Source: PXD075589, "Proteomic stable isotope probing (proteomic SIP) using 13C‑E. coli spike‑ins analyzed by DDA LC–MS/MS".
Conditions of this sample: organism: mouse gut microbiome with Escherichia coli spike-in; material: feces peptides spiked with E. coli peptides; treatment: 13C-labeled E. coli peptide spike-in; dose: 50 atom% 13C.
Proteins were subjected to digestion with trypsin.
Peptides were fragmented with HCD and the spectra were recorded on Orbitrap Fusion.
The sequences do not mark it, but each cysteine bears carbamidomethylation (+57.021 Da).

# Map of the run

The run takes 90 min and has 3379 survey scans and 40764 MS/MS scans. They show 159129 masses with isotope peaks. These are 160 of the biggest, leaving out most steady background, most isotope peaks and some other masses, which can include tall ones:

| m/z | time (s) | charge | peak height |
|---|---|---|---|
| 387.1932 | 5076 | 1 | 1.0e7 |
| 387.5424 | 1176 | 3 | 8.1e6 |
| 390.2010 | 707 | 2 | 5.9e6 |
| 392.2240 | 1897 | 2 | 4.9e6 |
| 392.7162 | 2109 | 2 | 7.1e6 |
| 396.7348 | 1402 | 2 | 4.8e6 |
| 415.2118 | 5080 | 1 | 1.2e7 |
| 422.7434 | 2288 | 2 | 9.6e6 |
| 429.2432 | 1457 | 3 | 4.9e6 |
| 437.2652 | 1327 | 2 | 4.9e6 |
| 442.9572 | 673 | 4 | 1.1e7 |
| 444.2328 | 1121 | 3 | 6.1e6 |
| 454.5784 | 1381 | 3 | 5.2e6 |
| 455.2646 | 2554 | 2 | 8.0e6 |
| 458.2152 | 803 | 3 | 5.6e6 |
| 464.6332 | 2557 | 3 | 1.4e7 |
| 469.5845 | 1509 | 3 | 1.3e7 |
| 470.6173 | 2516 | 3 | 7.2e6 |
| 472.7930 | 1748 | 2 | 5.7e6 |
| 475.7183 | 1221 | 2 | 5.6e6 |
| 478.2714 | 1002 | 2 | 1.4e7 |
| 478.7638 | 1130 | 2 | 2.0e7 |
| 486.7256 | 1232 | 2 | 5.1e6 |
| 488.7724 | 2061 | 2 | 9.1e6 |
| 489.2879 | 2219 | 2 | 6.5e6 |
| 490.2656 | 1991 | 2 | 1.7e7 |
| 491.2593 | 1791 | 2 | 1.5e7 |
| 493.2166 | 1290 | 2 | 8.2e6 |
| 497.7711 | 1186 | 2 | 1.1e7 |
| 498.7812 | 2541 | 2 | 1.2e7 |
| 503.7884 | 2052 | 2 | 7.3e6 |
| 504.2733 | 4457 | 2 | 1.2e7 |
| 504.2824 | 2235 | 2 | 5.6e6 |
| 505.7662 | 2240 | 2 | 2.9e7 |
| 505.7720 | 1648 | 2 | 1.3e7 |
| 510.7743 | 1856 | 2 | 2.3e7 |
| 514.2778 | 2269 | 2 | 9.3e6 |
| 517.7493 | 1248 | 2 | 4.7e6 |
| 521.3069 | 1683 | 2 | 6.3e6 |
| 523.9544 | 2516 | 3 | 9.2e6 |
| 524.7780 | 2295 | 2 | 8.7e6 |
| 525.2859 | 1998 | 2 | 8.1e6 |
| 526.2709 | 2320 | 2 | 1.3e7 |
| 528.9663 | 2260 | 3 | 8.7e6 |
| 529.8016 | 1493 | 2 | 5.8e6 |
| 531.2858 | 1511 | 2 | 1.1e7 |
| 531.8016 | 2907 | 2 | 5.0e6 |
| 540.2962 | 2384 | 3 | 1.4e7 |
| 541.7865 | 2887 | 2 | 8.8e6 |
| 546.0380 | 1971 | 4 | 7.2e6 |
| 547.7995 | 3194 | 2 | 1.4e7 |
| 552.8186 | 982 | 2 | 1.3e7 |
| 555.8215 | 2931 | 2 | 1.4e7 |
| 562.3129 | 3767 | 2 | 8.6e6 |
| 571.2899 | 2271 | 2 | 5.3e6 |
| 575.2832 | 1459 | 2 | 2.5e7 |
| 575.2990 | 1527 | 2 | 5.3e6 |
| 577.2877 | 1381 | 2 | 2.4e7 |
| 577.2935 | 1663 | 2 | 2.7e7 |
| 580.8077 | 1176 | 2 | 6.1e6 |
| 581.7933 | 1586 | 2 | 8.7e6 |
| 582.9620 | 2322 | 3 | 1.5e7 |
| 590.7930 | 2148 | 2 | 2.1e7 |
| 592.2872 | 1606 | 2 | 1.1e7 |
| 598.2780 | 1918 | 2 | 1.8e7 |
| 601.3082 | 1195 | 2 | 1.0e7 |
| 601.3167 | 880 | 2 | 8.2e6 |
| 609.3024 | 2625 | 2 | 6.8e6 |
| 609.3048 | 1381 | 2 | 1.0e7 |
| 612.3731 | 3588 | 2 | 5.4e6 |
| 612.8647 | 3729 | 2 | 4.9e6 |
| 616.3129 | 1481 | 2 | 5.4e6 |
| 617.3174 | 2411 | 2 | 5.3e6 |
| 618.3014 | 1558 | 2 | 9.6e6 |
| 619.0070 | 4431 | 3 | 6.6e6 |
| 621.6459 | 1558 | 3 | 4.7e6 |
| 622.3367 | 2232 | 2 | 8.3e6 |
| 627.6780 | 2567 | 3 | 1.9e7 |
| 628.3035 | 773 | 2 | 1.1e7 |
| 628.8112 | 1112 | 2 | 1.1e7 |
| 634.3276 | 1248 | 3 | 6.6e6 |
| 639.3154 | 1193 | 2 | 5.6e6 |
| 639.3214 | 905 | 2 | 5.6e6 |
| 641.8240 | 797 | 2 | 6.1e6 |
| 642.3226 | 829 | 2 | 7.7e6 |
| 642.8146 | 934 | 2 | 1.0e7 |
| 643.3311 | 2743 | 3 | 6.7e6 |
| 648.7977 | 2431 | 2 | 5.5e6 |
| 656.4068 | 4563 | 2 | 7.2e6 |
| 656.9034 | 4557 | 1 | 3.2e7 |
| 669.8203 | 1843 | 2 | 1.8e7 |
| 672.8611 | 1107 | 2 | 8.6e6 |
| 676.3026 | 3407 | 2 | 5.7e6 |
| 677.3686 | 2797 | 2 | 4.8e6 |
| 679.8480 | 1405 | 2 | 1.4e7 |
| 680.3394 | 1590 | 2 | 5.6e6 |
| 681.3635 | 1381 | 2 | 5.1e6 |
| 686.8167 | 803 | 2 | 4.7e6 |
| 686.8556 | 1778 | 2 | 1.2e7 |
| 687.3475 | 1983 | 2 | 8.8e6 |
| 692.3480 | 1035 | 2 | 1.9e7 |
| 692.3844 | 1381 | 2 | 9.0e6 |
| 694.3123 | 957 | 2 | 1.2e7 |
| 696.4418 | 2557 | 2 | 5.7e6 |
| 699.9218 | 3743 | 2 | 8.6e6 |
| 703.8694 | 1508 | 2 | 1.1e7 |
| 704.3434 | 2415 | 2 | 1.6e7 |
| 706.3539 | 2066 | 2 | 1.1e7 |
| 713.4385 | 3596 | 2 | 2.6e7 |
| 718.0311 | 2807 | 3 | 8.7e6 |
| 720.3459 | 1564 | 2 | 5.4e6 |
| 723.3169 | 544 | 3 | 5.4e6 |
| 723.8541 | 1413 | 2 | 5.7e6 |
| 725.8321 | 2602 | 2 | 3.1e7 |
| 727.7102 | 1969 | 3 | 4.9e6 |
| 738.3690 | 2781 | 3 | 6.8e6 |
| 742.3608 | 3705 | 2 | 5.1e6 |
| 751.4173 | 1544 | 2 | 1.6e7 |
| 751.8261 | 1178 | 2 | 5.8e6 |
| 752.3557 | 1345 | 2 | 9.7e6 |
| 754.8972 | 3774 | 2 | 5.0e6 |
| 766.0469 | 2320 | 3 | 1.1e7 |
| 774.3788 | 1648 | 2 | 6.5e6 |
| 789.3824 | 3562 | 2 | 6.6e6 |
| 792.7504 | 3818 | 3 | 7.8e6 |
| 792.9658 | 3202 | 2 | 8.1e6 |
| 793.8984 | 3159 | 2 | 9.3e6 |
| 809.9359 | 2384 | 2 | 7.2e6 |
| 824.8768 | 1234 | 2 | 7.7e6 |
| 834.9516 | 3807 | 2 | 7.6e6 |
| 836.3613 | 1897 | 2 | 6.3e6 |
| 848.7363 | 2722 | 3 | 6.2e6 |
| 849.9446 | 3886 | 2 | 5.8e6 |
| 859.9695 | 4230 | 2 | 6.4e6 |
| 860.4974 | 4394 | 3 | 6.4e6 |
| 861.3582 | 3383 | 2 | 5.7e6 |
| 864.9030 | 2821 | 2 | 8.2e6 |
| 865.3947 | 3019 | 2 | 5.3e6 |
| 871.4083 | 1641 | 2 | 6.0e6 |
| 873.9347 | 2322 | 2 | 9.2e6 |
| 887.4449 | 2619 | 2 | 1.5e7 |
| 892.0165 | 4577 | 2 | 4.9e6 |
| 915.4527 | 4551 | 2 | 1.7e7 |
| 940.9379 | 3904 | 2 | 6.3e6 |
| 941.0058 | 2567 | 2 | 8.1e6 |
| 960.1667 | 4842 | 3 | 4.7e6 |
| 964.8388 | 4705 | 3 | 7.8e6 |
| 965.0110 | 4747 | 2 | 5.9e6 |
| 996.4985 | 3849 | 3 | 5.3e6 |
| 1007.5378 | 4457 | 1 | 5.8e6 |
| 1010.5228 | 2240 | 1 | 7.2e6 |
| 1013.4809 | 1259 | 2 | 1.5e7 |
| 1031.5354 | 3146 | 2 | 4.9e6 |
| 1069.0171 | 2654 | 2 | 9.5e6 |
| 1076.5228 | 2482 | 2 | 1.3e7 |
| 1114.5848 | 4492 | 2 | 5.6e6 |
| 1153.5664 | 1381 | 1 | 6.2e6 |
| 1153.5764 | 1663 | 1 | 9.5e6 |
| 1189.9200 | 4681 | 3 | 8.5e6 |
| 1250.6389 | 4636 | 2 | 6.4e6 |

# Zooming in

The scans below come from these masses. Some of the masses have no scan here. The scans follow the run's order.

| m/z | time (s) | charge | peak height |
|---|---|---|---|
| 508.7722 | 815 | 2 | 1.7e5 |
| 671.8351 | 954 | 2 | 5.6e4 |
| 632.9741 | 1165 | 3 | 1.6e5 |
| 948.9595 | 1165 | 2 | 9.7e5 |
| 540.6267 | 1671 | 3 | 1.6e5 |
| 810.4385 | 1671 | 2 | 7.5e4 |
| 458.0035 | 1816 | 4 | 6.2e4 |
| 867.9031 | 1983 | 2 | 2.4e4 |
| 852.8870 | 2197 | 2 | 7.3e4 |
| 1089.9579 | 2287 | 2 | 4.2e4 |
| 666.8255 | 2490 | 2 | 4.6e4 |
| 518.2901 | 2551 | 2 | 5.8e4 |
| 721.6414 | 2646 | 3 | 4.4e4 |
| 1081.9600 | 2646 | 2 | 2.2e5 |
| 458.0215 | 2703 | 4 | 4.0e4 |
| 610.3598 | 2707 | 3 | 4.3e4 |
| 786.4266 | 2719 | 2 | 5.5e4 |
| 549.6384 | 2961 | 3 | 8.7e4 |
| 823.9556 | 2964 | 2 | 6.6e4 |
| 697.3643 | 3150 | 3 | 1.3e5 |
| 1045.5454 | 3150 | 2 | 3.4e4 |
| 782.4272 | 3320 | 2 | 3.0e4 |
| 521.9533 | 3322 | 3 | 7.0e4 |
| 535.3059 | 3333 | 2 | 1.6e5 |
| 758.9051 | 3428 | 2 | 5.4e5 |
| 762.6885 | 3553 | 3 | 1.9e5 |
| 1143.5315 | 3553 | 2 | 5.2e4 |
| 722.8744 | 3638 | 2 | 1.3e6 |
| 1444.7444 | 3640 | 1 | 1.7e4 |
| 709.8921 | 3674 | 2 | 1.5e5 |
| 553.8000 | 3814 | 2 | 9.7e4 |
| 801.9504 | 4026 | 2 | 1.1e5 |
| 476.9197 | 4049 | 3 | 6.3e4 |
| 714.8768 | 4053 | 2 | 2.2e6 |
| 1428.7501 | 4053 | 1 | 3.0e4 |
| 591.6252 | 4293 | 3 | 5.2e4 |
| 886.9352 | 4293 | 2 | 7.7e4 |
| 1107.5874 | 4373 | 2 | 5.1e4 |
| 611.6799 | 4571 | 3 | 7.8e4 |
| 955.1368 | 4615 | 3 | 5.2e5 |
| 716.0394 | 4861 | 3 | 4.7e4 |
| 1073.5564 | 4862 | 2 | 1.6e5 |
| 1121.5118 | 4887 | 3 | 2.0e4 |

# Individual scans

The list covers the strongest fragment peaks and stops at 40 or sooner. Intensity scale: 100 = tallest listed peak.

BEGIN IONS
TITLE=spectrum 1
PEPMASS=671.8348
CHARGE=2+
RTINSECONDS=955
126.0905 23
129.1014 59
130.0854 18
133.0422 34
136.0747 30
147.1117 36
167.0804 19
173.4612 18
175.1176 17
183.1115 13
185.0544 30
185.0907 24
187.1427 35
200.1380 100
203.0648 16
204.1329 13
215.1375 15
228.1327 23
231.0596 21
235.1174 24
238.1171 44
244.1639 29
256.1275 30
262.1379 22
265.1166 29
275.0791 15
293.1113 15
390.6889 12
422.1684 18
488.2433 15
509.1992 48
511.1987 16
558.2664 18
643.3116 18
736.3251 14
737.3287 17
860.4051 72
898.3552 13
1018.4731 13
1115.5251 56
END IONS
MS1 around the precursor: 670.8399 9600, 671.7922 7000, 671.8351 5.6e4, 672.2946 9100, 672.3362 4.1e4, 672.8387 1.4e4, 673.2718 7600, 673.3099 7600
Hits:
1. NIPSAPSSTPESR: 90%
Matched peaks: 175.12 (y1), 200.14 (a2), 228.13 (b2), 238.12 (int. PSA-H2O), 256.13 (int. PSA), 488.24 (y4), 558.27 (y11^2+), 860.41 (y8), 1018.47 (y10), 1115.53 (y11)

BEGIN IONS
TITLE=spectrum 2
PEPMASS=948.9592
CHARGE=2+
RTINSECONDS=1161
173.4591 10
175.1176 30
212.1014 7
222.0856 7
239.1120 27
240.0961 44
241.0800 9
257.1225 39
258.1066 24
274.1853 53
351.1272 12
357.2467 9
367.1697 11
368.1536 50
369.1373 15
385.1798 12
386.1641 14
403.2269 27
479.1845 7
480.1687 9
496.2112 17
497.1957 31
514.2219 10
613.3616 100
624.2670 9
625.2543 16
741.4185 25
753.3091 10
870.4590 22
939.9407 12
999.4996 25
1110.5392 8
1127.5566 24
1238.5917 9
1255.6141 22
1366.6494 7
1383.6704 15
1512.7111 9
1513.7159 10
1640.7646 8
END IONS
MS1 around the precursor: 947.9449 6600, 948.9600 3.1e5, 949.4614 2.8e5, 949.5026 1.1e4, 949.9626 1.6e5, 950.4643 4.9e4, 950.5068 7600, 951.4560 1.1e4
Hits:
1. QQQEQQQEEQPLEVR: 99%
Matched peaks: 175.12 (y1), 239.11 (b2-H2O), 240.10 (b2-NH3), 257.12 (b2), 258.11 (int. QE), 274.19 (y2), 367.17 (b3-H2O), 368.15 (b3-NH3), 385.18 (b3), 386.16 (int. QQE), 403.23 (y3), 496.21 (b4-H2O), 497.20 (b4-NH3), 514.22 (b4), 613.36 (y5), 624.27 (b5-H2O), 625.25 (b5-NH3), 741.42 (y6), 753.31 (b6-NH3), 870.46 (y7), 939.94 (parent-H2O^2+), 999.50 (y8), 1110.54 (y9-NH3), 1127.56 (y9), 1238.59 (y10-NH3), 1255.61 (y10), 1366.65 (y11-NH3), 1383.67 (y11), 1512.71 (y12), 1513.72 (y12 isotope), 1640.76 (y13)

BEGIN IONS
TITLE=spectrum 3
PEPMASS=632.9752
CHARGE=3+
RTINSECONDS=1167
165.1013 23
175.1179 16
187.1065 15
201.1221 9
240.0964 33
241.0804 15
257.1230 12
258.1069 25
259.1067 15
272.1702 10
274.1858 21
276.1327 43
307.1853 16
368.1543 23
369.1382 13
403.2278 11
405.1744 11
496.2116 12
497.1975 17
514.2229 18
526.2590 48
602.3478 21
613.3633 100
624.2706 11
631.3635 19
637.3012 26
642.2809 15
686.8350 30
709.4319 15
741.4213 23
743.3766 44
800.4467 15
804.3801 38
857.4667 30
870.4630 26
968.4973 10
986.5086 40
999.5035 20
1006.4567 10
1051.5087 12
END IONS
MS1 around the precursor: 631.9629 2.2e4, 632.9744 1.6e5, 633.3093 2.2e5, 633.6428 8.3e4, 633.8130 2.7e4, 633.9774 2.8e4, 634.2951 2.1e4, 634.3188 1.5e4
Same neutral mass as scan 2, at another charge and at about the same time. Recurring here: that scan's b4, y1, y2, y3, y5, y6, y7 and y8.
Hits:
1. QQQEQQQEEQPLEVR: 99%
Matched peaks: 175.12 (y1), 240.10 (b2-NH3), 257.12 (b2), 258.11 (int. QE), 274.19 (y2), 307.19 (y5^2+), 368.15 (b3-NH3), 403.23 (y3), 496.21 (b4-H2O), 497.20 (b4-NH3), 514.22 (b4), 613.36 (y5), 624.27 (b5-H2O), 642.28 (b5), 741.42 (y6), 870.46 (y7), 999.50 (y8)

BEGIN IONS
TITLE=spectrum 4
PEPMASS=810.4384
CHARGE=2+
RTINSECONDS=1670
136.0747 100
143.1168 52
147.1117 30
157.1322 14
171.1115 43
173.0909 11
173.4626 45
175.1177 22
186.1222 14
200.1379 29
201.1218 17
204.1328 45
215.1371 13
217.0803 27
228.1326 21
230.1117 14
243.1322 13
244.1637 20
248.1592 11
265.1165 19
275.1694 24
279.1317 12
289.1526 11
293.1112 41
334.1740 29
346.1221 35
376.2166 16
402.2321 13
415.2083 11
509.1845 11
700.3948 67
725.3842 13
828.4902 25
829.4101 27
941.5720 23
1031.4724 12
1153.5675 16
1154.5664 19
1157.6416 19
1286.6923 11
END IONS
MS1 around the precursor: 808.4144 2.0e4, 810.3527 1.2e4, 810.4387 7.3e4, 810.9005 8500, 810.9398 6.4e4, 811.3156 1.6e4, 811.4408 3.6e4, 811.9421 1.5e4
Hits:
1. AVYESEIKPNLTAGK: 99%
Matched peaks: 136.07 (immonium Y), 143.12 (a2), 147.11 (y1), 171.11 (b2), 173.09 (int. TA), 186.12 (y2-H2O), 200.14 (int. NL-CO), 204.13 (y2), 215.14 (int. LT), 217.08 (int. ES), 228.13 (int. NL), 230.11 (int. TAG), 243.13 (int. EI), 265.12 (int. YE-CO), 275.17 (y3), 293.11 (int. YE), 334.17 (b3), 346.12 (int. ESE), 376.22 (y4), 509.18 (int. YESE), 700.39 (y7), 725.38 (y13^2+), 828.49 (y8), 941.57 (y9), 1157.64 (y11), 1286.69 (y12)

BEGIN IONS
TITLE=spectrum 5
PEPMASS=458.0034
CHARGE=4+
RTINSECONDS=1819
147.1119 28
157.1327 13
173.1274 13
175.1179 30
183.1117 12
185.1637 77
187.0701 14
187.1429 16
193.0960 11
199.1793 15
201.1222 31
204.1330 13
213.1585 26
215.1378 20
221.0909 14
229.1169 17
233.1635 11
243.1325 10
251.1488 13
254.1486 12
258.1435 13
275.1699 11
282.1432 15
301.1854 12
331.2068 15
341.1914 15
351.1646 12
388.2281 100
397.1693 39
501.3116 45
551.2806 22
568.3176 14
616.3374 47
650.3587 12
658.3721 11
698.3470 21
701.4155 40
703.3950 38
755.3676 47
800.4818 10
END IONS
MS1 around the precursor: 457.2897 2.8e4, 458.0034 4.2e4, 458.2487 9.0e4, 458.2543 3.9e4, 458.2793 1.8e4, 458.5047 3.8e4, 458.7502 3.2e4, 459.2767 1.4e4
Hits:
1. HLKDDPSIEIINIHGK: 90%
Matched peaks: 147.11 (y1), 204.13 (y2), 251.15 (b2), 341.19 (y3), 568.32 (y5)

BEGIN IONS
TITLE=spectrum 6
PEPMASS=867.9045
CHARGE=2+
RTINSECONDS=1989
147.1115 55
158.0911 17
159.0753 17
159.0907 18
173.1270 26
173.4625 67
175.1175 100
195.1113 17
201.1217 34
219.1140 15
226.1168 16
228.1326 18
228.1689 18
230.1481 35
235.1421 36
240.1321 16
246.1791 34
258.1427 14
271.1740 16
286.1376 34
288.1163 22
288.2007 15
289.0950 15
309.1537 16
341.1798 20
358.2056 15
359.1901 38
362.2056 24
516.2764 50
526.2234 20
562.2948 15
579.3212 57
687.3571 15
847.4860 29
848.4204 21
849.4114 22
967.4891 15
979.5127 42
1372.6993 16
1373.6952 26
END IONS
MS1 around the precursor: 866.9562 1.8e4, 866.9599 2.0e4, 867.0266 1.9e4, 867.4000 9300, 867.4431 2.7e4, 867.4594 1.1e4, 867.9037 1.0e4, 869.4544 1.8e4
Hits: no confident match

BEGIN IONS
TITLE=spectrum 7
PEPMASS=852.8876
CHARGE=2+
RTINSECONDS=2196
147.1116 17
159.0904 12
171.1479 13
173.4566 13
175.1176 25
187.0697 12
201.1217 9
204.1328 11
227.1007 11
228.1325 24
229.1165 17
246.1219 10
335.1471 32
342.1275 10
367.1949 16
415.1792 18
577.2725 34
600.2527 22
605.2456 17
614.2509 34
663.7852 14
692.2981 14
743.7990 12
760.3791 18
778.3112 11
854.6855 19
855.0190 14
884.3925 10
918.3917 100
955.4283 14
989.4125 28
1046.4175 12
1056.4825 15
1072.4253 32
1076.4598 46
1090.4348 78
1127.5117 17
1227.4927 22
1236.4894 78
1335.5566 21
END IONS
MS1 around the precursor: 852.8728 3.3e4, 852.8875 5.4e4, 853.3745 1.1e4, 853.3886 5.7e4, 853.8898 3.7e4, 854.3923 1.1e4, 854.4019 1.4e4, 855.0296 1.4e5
Hits:
1. ADIDYATAEADTTYGK: 90%
Matched peaks: 147.11 (y1), 187.07 (b2), 204.13 (y2), 367.19 (y3), 415.18 (b4), 884.39 (y8), 955.43 (y9), 1056.48 (y10), 1127.51 (y11)

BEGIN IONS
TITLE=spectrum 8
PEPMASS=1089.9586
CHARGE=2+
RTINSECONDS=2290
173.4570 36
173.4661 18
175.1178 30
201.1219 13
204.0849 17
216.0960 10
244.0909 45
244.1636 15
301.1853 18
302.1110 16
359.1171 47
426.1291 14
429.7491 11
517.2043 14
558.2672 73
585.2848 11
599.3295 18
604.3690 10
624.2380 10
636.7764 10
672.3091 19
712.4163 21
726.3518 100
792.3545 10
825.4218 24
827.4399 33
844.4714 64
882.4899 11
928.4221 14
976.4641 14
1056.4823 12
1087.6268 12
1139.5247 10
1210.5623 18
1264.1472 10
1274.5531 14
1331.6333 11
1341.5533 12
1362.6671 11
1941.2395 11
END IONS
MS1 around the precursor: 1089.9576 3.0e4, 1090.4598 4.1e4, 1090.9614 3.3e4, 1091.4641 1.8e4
Hits:
1. NEDWCSLAM(ox)QQQNPCGPK: 99%
Matched peaks: 216.10 (a2), 244.09 (b2), 244.16 (y2), 301.19 (y3), 359.12 (b3), 558.27 (y5), 672.31 (y6), 928.42 (y8), 1056.48 (y9), 1139.52 (y10-CH4SO), 1210.56 (y11-CH4SO), 1274.55 (y11)

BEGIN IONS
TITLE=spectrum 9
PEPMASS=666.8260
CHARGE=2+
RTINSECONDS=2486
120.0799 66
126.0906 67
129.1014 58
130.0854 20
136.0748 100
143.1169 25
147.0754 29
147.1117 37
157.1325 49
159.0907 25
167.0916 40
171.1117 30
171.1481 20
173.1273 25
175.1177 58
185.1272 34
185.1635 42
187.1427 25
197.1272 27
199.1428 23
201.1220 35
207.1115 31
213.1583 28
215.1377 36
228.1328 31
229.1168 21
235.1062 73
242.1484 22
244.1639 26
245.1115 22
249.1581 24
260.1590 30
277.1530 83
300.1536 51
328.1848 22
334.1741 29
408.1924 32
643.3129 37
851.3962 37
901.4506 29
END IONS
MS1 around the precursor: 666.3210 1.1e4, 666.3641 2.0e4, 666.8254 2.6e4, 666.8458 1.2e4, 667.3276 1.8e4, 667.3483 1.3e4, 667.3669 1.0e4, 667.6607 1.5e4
Hits: no peptide assigned

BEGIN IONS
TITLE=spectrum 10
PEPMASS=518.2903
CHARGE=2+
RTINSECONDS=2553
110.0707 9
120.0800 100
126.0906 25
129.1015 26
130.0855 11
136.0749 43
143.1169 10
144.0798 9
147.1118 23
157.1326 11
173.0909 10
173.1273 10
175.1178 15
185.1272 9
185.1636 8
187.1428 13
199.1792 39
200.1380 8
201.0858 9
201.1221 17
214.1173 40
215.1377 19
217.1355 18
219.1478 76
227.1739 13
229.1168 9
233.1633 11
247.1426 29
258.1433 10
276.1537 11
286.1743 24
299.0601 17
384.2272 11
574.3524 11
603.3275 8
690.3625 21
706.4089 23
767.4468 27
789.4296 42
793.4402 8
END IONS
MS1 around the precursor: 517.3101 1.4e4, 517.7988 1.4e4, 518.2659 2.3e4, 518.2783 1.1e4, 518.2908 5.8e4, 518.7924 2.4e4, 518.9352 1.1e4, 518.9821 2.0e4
Hits:
1. FVVSVLDEK: 99%
Matched peaks: 120.08 (immonium F), 129.10 (y1-H2O), 130.09 (y1-NH3), 147.11 (y1), 219.15 (a2), 247.14 (b2), 258.14 (y2-H2O), 276.15 (y2), 286.17 (int. VVS), 603.33 (y5), 690.36 (y6), 789.43 (y7)

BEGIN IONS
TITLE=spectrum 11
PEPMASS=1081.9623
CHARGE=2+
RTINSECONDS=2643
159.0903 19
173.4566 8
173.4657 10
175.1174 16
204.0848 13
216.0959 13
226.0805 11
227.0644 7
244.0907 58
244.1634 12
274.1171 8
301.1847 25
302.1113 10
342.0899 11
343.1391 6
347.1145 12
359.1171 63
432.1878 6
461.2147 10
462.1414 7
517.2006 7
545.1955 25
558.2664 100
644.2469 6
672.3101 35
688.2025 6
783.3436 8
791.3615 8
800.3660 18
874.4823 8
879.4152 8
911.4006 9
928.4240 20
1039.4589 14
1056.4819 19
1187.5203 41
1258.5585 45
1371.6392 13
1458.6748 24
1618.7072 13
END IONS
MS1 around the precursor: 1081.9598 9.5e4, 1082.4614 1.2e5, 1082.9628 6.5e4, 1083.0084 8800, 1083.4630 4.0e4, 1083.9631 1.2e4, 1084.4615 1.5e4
Relative to scan 8, this peptide measures about 15.99 Da lighter. Recurring here: that scan's b2, b3, y2, y3, y5, y6, y8 and y9. Shifted by that mass: scan 8's y11 to 1258.56.
Hits:
1. NEDWCSLAMQQQNPCGPK: 99%
Matched peaks: 159.09 (immonium W), 216.10 (a2), 226.08 (b2-H2O), 227.06 (b2-NH3), 244.09 (b2), 244.16 (y2), 274.12 (int. DW-CO), 301.18 (y3), 302.11 (int. DW), 342.09 (b3-NH3), 347.11 (int. WC), 359.12 (b3), 432.19 (int. CSLA), 461.21 (y4), 462.14 (int. DWC), 517.20 (a4), 545.20 (b4), 558.27 (y5), 672.31 (y6), 688.20 (b5-NH3), 783.34 (y7-NH3), 800.37 (y7), 911.40 (y8-NH3), 928.42 (y8), 1039.46 (y9-NH3), 1056.48 (y9), 1187.52 (y10), 1258.56 (y11), 1371.64 (y12), 1458.67 (y13), 1618.71 (y14)

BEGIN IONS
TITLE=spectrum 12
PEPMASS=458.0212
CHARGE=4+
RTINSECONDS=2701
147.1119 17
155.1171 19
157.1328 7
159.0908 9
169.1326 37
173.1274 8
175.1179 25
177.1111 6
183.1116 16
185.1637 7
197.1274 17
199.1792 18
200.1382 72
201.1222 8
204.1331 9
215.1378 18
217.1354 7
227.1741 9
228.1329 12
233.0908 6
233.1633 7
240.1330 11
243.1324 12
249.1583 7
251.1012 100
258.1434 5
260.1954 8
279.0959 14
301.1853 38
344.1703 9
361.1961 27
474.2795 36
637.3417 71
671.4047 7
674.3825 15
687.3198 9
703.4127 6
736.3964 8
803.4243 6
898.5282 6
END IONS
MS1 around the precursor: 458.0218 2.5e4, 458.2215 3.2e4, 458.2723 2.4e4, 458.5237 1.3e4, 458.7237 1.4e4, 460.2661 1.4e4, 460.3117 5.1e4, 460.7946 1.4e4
Hits:
1. NIPVGTVIHNIELKPGK: 90%
Matched peaks: 147.11 (y1), 200.14 (a2), 204.13 (y2), 228.13 (b2), 240.13 (int. VGT-H2O), 258.14 (int. VGT), 301.19 (y3), 671.40 (y6), 703.41 (y13^2+), 898.53 (y8)

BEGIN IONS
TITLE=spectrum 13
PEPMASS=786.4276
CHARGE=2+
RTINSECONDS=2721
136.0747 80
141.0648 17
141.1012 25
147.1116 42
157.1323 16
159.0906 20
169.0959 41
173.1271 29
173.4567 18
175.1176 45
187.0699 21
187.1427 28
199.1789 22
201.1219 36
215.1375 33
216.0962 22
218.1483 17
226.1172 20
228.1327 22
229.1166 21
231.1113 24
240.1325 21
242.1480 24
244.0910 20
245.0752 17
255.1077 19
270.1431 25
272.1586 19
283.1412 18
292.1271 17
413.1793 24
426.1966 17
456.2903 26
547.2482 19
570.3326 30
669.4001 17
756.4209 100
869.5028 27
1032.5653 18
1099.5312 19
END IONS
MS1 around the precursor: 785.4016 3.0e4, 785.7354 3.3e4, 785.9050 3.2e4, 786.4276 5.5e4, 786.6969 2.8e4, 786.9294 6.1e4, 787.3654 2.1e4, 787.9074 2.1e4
Hits:
1. GVPATNYLPAEQLAK: 90%
Matched peaks: 136.07 (immonium Y), 147.11 (y1), 201.12 (y2-NH3), 218.15 (y2), 270.14 (int. PAT), 426.20 (int. PAEQ), 547.25 (int. PATNY), 756.42 (y7), 869.50 (y8), 1032.57 (y9)

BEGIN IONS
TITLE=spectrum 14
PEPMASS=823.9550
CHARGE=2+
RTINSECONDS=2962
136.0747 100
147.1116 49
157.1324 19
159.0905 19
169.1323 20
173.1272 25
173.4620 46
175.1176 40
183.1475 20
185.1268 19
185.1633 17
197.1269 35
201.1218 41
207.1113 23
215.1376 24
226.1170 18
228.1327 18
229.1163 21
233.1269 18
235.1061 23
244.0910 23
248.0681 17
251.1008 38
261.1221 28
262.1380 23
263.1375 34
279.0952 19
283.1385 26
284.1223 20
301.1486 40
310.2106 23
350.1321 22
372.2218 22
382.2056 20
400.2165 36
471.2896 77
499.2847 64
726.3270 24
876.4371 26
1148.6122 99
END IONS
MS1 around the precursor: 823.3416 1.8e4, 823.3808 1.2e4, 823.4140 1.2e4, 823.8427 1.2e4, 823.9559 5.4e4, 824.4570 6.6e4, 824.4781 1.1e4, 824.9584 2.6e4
Hits:
1. KGDVVPVIITAYEDK: 90%
Matched peaks: 136.07 (immonium Y), 147.11 (y1), 262.14 (y2), 283.14 (b3-H2O), 284.12 (b3-NH3), 301.15 (b3), 310.21 (int. PVI), 372.22 (a4), 382.21 (b4-H2O), 400.22 (b4), 471.29 (a5), 499.28 (b5), 726.33 (y6), 1148.61 (y10)

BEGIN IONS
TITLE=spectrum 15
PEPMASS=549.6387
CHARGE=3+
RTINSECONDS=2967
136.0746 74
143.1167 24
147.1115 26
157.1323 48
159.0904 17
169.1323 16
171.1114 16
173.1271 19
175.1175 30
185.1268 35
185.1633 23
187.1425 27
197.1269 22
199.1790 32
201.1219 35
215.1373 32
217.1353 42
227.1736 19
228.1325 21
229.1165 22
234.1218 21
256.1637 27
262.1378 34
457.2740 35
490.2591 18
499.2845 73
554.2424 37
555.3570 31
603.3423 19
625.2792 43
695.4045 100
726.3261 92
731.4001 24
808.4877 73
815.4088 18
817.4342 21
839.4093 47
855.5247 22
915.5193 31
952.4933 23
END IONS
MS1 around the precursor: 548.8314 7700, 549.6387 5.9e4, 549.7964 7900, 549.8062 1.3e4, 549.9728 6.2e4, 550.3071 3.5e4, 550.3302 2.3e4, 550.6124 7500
The same neutral mass as scan 14, in a different charge state and at about the same time. Shared peaks include that scan's b5, y1, y2 and y6.
Hits:
1. KGDVVPVIITAYEDK: 99%
Matched peaks: 136.07 (immonium Y), 147.11 (y1), 169.13 (int. VP-CO), 187.14 (int. IT-CO), 197.13 (int. VP), 199.18 (int. II-CO), 215.14 (int. IT), 227.17 (int. II), 262.14 (y2), 499.28 (b5), 554.24 (y4), 625.28 (y5), 695.40 (b7), 726.33 (y6), 808.49 (b8), 839.41 (y7), 952.49 (y8)

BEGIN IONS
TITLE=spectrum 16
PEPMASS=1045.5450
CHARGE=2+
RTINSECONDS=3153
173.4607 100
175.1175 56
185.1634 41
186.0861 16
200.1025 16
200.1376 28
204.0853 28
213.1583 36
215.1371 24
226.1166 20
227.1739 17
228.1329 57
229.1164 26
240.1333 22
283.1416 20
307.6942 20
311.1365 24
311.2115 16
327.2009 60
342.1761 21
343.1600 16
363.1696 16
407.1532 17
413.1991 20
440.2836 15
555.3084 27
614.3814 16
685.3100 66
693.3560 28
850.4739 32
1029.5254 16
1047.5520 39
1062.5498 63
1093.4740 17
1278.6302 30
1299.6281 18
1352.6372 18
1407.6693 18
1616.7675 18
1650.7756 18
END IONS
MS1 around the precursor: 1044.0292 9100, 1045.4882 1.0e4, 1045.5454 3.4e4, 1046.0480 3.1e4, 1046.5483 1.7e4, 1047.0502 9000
Hits:
1. VINLDKESEPDIYNAITR: 99%
Matched peaks: 175.12 (y1), 185.16 (a2), 213.16 (b2), 327.20 (b3), 343.16 (int. NLD), 440.28 (b4), 555.31 (b5), 850.47 (y7), 1062.55 (y9), 1278.63 (y11), 1407.67 (y12), 1650.78 (y14)

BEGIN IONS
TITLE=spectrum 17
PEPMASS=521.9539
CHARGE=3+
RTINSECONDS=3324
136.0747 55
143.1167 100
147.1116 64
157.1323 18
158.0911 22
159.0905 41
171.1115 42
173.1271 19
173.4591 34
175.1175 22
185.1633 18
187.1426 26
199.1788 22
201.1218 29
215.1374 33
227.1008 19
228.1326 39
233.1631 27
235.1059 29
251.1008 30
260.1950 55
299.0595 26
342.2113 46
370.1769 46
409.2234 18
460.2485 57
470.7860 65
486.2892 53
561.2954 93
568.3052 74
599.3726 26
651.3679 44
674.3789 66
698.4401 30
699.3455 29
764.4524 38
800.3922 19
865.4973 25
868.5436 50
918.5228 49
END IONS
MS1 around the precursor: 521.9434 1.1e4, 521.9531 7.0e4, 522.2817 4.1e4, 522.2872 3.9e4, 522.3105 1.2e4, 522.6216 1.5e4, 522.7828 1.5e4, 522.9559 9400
Hits:
1. KGGVPEMTLEYVLK: 99%
Matched peaks: 136.07 (immonium Y), 147.11 (y1), 260.20 (y2), 342.21 (b4), 568.31 (b6), 651.37 (y5), 699.35 (b7), 764.45 (y6), 800.39 (b8), 865.50 (y7)

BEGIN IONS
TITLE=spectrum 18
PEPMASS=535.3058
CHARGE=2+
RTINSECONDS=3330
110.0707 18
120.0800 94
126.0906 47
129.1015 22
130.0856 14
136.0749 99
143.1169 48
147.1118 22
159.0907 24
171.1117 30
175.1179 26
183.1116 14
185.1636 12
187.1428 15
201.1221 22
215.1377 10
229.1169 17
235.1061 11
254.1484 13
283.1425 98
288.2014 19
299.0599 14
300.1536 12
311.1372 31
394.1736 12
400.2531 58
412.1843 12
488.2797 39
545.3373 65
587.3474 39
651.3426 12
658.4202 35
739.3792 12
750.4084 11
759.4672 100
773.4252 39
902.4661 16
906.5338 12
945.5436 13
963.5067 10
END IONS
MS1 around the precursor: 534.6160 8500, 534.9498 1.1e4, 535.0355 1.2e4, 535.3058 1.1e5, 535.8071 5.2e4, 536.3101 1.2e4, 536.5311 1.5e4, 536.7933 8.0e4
Hits:
1. YFTLGTLVR: 99%
Matched peaks: 120.08 (immonium F), 136.07 (immonium Y), 143.12 (int. LG-CO), 171.11 (int. LG), 175.12 (y1), 187.14 (int. TL-CO), 215.14 (int. TL), 283.14 (a2), 311.14 (b2), 394.17 (b3-H2O), 412.18 (b3), 545.34 (y5), 658.42 (y6), 759.47 (y7), 906.53 (y8)

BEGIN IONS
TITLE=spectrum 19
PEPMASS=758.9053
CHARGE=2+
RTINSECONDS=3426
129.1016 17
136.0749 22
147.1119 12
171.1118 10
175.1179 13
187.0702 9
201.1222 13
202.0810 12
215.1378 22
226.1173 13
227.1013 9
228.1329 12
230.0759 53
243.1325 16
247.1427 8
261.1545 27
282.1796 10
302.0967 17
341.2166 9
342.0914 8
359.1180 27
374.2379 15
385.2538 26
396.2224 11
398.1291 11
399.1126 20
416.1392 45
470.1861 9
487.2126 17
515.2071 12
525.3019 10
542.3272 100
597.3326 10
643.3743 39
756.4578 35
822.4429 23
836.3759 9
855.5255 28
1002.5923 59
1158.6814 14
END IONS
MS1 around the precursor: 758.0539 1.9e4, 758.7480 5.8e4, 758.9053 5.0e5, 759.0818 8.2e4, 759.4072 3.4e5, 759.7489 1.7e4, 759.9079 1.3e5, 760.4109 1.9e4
Hits:
1. NDEGVFVLTPALNK: 99%
Matched peaks: 129.10 (y1-H2O), 147.11 (y1), 187.07 (int. EG), 202.08 (a2), 215.14 (int. LT), 228.13 (int. LN), 230.08 (b2), 247.14 (int. VF), 261.15 (y2), 282.18 (int. PAL), 302.10 (int. DEG), 342.09 (b3-NH3), 359.12 (b3), 374.24 (y3), 396.22 (int. PALN), 398.13 (b4-H2O), 399.11 (b4-NH3), 416.14 (b4), 487.21 (a5), 515.21 (b5), 525.30 (y5-NH3), 542.33 (y5), 643.37 (y6), 756.46 (y7), 855.53 (y8), 1002.59 (y9), 1158.68 (y11)

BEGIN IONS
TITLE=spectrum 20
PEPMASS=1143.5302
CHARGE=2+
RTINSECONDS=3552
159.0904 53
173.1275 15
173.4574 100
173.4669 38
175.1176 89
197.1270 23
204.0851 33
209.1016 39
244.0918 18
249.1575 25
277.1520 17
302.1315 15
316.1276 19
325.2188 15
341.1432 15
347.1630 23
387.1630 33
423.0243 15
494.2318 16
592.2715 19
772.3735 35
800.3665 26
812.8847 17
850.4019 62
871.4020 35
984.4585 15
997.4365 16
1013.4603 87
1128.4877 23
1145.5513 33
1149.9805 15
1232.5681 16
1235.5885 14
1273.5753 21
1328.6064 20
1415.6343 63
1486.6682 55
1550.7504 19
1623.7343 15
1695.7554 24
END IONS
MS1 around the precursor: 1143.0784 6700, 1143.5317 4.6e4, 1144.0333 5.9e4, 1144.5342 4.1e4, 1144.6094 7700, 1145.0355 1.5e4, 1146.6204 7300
Hits:
1. YLWEAHASSLDYPTSAFGDR: 99%
Matched peaks: 159.09 (immonium W), 175.12 (y1), 209.10 (int. AH), 249.16 (a2), 277.15 (b2), 316.13 (int. WE), 347.16 (y3), 387.16 (int. WEA), 494.23 (y4), 592.27 (b4), 772.37 (a6), 800.37 (b6), 850.40 (y8), 871.40 (b7), 1013.46 (y9), 1128.49 (y10), 1273.58 (b11), 1328.61 (y12), 1415.63 (y13), 1486.67 (y14), 1623.73 (y15)

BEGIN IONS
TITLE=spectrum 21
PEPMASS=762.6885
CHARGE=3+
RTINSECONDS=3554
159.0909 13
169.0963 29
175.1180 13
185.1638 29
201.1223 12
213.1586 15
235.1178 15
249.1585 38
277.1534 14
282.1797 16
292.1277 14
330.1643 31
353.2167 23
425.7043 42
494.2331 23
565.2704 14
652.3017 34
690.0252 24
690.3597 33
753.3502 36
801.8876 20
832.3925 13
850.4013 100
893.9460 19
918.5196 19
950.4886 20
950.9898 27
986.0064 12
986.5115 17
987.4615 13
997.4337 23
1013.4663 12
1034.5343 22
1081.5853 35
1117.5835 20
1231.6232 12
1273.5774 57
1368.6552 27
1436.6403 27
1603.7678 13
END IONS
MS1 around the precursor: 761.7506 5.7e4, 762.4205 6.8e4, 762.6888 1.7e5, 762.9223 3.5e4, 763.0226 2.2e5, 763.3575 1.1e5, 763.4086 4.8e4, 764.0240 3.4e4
The same neutral mass as scan 20, in a different charge state and at about the same time. The peaks in common include scan 20's b2, b11, y1, y4, y8 and y9.
Hits:
1. YLWEAHASSLDYPTSAFGDR: 90%
Matched peaks: 159.09 (immonium W), 175.12 (y1), 201.12 (int. SL), 249.16 (a2), 277.15 (b2), 425.70 (y8^2+), 494.23 (y4), 565.27 (y5), 652.30 (y6), 753.35 (y7), 832.39 (y8-H2O), 850.40 (y8), 1013.47 (y9), 1273.58 (b11), 1436.64 (b12)

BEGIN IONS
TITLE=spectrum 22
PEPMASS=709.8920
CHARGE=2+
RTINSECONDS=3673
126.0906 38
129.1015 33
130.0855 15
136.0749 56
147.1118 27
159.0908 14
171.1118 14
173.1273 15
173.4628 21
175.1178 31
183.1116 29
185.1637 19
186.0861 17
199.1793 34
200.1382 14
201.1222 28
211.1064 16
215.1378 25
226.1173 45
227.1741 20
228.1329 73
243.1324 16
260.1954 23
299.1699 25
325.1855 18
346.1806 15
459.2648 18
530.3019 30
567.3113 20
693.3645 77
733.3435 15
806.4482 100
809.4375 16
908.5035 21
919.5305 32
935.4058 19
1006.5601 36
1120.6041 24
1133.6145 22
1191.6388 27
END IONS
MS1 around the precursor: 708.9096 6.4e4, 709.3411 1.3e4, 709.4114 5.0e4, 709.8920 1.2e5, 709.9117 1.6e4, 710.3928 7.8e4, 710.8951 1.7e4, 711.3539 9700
Hits:
1. LNANSIIYALNGR: 99%
Matched peaks: 136.07 (immonium Y), 173.13 (int. SI-CO), 175.12 (y1), 183.11 (int. SI-H2O), 186.09 (int. NA), 199.18 (int. II-CO), 200.14 (a2), 201.12 (int. SI), 211.11 (b2-NH3), 227.17 (int. II), 228.13 (b2), 299.17 (b3), 346.18 (y3), 459.26 (y4), 530.30 (y5), 693.36 (y6), 806.45 (y7), 919.53 (y8), 1006.56 (y9), 1120.60 (y10), 1191.64 (y11)

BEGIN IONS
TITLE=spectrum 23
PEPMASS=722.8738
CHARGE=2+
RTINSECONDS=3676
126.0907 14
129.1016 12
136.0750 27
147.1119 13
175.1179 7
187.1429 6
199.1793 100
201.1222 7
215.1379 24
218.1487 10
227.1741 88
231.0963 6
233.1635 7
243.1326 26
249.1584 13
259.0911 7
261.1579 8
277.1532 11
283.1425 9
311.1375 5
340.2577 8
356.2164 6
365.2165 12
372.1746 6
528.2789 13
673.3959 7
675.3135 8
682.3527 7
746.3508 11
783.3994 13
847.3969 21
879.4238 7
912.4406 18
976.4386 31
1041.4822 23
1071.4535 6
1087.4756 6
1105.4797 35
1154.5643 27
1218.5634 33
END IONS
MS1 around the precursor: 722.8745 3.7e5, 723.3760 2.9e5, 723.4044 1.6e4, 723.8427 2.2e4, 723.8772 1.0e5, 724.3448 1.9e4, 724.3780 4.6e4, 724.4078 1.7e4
Hits:
1. ILLEETAM(ox)YFAK: 99%
Matched peaks: 129.10 (y1-H2O), 136.08 (immonium Y), 147.11 (y1), 199.18 (a2), 201.12 (y2-NH3), 215.14 (int. LE-CO), 218.15 (y2), 227.17 (b2), 231.10 (int. ET), 243.13 (int. LE), 259.09 (int. EE), 283.14 (int. YF-CO), 311.14 (int. YF), 340.26 (b3), 356.22 (int. LLE), 365.22 (y3), 372.17 (int. LEE), 528.28 (y4), 675.31 (y5), 682.35 (y6-CH4SO), 746.35 (y6), 783.40 (y7-CH4SO), 847.40 (y7), 912.44 (y8-CH4SO), 976.44 (y8), 1041.48 (y9-CH4SO), 1087.48 (y9-H2O), 1105.48 (y9), 1154.56 (y10-CH4SO), 1218.56 (y10)

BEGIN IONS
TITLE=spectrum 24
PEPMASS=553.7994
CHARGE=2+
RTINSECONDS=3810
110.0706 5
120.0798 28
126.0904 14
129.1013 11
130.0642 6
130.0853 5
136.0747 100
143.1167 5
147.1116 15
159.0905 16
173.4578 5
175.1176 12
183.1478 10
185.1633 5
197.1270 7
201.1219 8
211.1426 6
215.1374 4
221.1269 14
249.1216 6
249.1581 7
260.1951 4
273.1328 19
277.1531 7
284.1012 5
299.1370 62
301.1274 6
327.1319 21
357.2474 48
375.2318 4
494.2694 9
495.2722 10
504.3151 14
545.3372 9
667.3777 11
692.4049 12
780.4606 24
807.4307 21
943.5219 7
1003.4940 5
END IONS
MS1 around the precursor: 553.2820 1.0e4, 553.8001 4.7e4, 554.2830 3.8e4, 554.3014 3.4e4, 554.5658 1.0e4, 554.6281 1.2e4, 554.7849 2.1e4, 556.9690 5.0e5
Hits:
1. YYLYFPLK: 99%
Matched peaks: 120.08 (immonium F), 129.10 (y1-H2O), 130.09 (y1-NH3), 136.07 (immonium Y), 147.11 (y1), 183.15 (int. PL-CO), 211.14 (int. PL), 249.16 (int. YL-CO), 260.20 (y2), 277.15 (int. YL), 299.14 (a2), 327.13 (b2), 357.25 (y3), 504.32 (y4), 667.38 (y5), 780.46 (y6), 943.52 (y7)

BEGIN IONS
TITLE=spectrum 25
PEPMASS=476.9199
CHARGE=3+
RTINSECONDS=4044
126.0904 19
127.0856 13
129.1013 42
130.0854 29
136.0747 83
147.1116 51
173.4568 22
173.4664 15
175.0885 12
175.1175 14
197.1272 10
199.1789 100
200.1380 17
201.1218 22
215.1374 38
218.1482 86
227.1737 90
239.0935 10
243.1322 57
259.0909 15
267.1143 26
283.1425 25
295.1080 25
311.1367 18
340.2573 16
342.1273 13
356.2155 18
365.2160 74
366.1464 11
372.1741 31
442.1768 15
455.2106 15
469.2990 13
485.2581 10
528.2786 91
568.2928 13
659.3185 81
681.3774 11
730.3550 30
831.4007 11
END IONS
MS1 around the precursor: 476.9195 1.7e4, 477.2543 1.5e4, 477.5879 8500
Against scan 23, this peptide measures about 16.00 Da lighter. Recurring here: scan 23's b2, b3, y1, y2, y3 and y4. Moved by the same mass: scan 23's y5 to 659.32, y6 to 730.36, y7 to 831.40.
Hits:
1. ILLEETAMYFAK: 99%
Matched peaks: 129.10 (y1-H2O), 130.09 (y1-NH3), 136.07 (immonium Y), 147.11 (y1), 199.18 (a2), 200.14 (y2-H2O), 201.12 (y2-NH3), 215.14 (int. LE-CO), 218.15 (y2), 227.17 (b2), 243.13 (int. LE), 259.09 (int. EE), 267.11 (int. MY-CO), 283.14 (int. YF-CO), 295.11 (int. MY), 311.14 (int. YF), 340.26 (b3), 356.22 (int. LLE), 365.22 (y3), 366.15 (int. AMY), 372.17 (int. LEE), 442.18 (int. MYF), 469.30 (b4), 485.26 (int. LLEE), 528.28 (y4), 659.32 (y5), 681.38 (b6-H2O), 730.36 (y6), 831.40 (y7)

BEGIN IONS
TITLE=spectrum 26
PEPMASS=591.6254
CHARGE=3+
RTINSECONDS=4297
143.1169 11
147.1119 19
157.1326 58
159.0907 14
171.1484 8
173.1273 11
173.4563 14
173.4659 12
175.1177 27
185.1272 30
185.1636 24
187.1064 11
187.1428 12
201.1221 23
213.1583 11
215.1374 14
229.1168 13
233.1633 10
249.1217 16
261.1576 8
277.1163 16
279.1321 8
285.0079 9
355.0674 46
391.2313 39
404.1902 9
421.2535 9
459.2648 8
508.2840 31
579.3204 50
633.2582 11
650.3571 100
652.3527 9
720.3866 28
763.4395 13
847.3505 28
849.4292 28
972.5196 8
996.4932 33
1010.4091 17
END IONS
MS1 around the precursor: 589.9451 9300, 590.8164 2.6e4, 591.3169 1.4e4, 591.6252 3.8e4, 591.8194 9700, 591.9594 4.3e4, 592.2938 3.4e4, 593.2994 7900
Hits:
1. FGAQNDVDYIAASFVR: 99%
Matched peaks: 175.12 (y1), 404.19 (b4), 421.25 (y3), 508.28 (y4), 579.32 (y5), 633.26 (b6), 650.36 (y6), 763.44 (y7), 847.35 (b8), 1010.41 (b9)

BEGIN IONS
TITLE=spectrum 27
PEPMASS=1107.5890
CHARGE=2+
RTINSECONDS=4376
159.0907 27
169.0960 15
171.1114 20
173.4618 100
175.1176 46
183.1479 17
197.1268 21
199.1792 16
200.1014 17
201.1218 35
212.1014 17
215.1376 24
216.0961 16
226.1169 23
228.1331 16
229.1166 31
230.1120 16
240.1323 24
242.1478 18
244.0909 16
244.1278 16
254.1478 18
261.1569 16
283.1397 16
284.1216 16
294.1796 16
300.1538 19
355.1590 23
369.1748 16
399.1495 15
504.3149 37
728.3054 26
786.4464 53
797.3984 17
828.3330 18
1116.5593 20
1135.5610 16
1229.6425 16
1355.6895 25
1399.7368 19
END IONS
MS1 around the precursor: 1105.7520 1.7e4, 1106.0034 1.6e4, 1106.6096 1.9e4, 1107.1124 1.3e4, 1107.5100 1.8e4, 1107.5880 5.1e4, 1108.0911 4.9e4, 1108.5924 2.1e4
Hits:
1. GIEDVTTVVAINTDPNAPIFK: 90%
Matched peaks: 171.11 (b2), 283.14 (int. PNA), 294.18 (y2), 300.15 (b3), 504.31 (y4), 786.45 (y7), 797.40 (b8-H2O), 1116.56 (y10), 1229.64 (y11), 1399.74 (y13)

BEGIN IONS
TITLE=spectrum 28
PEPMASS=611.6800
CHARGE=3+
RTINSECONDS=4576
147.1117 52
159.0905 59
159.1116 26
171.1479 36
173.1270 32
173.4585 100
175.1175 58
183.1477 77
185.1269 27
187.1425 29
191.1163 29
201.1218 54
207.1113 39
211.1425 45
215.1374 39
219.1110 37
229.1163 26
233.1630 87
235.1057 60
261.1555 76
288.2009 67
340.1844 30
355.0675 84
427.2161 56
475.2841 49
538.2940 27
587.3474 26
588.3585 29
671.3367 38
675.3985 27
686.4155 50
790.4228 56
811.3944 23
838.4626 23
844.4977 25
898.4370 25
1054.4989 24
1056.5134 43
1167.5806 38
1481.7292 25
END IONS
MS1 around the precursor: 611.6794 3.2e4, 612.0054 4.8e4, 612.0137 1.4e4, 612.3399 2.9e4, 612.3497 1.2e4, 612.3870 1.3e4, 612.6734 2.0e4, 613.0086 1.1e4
Hits:
1. VVGQDHAIDLVVDAILR: 60%
Matched peaks: 171.15 (a2), 175.12 (y1), 288.20 (y2), 587.35 (y5), 686.42 (y6)

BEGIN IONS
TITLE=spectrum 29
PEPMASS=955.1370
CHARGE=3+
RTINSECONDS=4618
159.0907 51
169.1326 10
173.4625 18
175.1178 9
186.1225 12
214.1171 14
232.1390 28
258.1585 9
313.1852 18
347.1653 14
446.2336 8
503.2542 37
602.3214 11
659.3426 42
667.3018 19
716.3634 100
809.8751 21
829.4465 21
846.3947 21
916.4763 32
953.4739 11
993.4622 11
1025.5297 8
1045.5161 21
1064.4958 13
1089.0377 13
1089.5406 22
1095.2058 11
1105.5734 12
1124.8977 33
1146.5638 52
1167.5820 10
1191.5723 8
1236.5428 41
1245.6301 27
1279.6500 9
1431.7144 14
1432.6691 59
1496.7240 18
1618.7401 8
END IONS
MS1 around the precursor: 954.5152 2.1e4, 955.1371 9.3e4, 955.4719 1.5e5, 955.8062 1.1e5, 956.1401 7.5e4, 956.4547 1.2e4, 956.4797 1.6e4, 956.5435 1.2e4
Hits:
1. NHPIYYAGPAKTPEGMPSGSFGPTTAGR with an M+2 precursor: 50%
Matched peaks: 175.12 (y1), 232.14 (y2), 602.32 (y6), 659.34 (y7), 993.46 (y21-NH3^2+), 1191.57 (y24-H2O^2+)

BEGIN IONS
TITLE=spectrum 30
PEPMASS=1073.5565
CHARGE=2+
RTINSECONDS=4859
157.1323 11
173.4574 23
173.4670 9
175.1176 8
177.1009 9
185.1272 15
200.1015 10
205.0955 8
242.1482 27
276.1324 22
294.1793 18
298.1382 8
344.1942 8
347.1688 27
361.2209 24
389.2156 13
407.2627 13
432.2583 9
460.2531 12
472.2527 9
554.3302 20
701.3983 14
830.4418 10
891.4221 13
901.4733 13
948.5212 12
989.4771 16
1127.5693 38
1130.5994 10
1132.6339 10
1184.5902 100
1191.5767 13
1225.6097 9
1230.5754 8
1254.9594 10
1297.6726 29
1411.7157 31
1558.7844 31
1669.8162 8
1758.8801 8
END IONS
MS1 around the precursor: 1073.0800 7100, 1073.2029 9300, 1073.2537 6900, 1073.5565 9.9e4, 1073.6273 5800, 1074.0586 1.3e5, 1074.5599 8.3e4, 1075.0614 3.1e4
Hits:
1. ALGFAQFNLGPEAEFFLFK: 99%
Matched peaks: 157.13 (a2), 177.10 (int. GF-CO), 185.13 (b2), 200.10 (int. AQ), 205.10 (int. GF), 242.15 (b3), 276.13 (int. QF), 294.18 (y2), 298.14 (int. PEA), 347.17 (int. FAQ), 361.22 (a4), 389.22 (b4), 407.26 (y3), 432.26 (a5), 460.25 (b5), 554.33 (y4), 701.40 (y5), 830.44 (y6), 901.47 (y7), 1127.57 (y9), 1184.59 (y10), 1297.67 (y11), 1411.72 (y12), 1558.78 (y13), 1669.82 (y14-NH3)

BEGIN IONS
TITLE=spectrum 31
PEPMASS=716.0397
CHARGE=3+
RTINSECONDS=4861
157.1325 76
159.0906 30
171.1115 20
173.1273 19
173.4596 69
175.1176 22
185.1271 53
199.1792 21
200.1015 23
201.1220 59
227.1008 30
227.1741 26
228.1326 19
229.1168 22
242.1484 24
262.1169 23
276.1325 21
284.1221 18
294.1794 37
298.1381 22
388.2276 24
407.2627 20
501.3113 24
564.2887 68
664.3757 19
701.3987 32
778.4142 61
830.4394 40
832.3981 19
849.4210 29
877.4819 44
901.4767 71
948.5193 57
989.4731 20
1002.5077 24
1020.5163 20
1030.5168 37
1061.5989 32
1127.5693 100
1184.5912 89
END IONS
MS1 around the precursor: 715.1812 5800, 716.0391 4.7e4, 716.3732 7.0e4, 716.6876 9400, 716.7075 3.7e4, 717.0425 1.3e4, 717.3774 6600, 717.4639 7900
The same neutral mass as scan 30, at another charge and at about the same time. Shared peaks include scan 30's b3, y2, y3, y5, y6, y7, y9 and y10.
Hits:
1. ALGFAQFNLGPEAEFFLFK: 99%
Matched peaks: 157.13 (a2), 171.11 (int. LG), 185.13 (b2), 200.10 (int. AQ), 227.10 (int. PE), 228.13 (int. NL), 242.15 (b3), 262.12 (int. FN), 276.13 (int. QF), 284.12 (int. GPE), 294.18 (y2), 298.14 (int. PEA), 407.26 (y3), 564.29 (y9^2+), 701.40 (y5), 830.44 (y6), 832.40 (b8-NH3), 849.42 (b8), 901.48 (y7), 1030.52 (y8), 1127.57 (y9), 1184.59 (y10)

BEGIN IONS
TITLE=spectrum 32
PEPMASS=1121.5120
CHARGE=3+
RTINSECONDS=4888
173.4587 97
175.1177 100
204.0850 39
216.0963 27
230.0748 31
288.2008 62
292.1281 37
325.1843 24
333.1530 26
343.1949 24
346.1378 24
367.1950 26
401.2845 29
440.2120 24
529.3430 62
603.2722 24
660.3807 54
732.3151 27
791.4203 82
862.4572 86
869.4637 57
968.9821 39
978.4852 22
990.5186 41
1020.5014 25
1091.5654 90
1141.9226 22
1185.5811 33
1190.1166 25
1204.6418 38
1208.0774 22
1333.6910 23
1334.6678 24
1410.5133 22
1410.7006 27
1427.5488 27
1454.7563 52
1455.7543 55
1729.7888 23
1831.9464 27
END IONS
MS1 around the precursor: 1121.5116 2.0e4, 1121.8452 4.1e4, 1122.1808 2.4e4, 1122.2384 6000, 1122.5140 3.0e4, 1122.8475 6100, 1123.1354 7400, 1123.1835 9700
Hits:
1. GDYQNGWDTDQFPIDNYELTQAMMQIIR: 90%
Matched peaks: 175.12 (y1), 230.07 (int. DN), 288.20 (y2), 292.13 (int. YQ), 325.18 (int. LTQ-H2O), 343.19 (int. LTQ), 401.28 (y3), 440.21 (int. PIDN), 529.34 (y4), 603.27 (int. PIDNY), 660.38 (y5), 732.32 (int. PIDNYE), 791.42 (y6), 862.46 (y7), 990.52 (y8), 1091.57 (y9), 1204.64 (y10), 1333.69 (y11), 1410.51 (b12-NH3), 1427.55 (b12)

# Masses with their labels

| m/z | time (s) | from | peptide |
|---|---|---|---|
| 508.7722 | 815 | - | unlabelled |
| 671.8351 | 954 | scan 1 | NIPSAPSSTPESR |
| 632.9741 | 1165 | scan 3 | QQQEQQQEEQPLEVR |
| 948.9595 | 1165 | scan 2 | QQQEQQQEEQPLEVR |
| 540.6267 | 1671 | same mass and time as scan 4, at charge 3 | AVYESEIKPNLTAGK |
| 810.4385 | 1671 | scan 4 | AVYESEIKPNLTAGK |
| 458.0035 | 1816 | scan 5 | HLKDDPSIEIINIHGK |
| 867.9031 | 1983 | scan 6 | unlabelled |
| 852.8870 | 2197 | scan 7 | ADIDYATAEADTTYGK |
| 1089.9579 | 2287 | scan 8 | NEDWCSLAM(ox)QQQNPCGPK |
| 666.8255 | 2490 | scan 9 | unlabelled |
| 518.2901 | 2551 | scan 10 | FVVSVLDEK |
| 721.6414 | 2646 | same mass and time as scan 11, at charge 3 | NEDWCSLAMQQQNPCGPK |
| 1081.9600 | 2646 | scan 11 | NEDWCSLAMQQQNPCGPK |
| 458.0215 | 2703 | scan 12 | NIPVGTVIHNIELKPGK |
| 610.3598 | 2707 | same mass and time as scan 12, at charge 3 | NIPVGTVIHNIELKPGK |
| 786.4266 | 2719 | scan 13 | GVPATNYLPAEQLAK |
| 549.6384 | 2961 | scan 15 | KGDVVPVIITAYEDK |
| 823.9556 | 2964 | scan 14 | KGDVVPVIITAYEDK |
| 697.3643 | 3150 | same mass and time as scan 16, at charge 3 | VINLDKESEPDIYNAITR |
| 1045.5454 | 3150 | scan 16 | VINLDKESEPDIYNAITR |
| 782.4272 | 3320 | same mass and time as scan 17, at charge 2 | KGGVPEMTLEYVLK |
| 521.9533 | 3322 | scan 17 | KGGVPEMTLEYVLK |
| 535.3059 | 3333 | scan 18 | YFTLGTLVR |
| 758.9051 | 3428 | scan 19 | NDEGVFVLTPALNK |
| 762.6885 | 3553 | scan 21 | YLWEAHASSLDYPTSAFGDR |
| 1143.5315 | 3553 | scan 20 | YLWEAHASSLDYPTSAFGDR |
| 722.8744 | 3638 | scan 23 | ILLEETAM(ox)YFAK |
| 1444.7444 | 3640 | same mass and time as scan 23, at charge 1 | ILLEETAM(ox)YFAK |
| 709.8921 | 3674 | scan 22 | LNANSIIYALNGR |
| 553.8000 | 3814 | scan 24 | YYLYFPLK |
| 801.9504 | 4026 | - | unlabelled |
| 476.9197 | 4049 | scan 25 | ILLEETAMYFAK |
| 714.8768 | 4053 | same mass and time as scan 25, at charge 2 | ILLEETAMYFAK |
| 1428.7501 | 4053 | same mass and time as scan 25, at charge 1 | ILLEETAMYFAK |
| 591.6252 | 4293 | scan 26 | FGAQNDVDYIAASFVR |
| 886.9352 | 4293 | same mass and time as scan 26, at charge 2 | FGAQNDVDYIAASFVR |
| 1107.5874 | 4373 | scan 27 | GIEDVTTVVAINTDPNAPIFK |
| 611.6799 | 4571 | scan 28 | VVGQDHAIDLVVDAILR (uncertain) |
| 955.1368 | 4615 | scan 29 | NHPIYYAGPAKTPEGMPSGSFGPTTAGR with an M+2 precursor (uncertain) |
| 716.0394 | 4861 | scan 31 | ALGFAQFNLGPEAEFFLFK |
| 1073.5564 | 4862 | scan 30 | ALGFAQFNLGPEAEFFLFK |
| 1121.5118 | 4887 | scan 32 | GDYQNGWDTDQFPIDNYELTQAMMQIIR |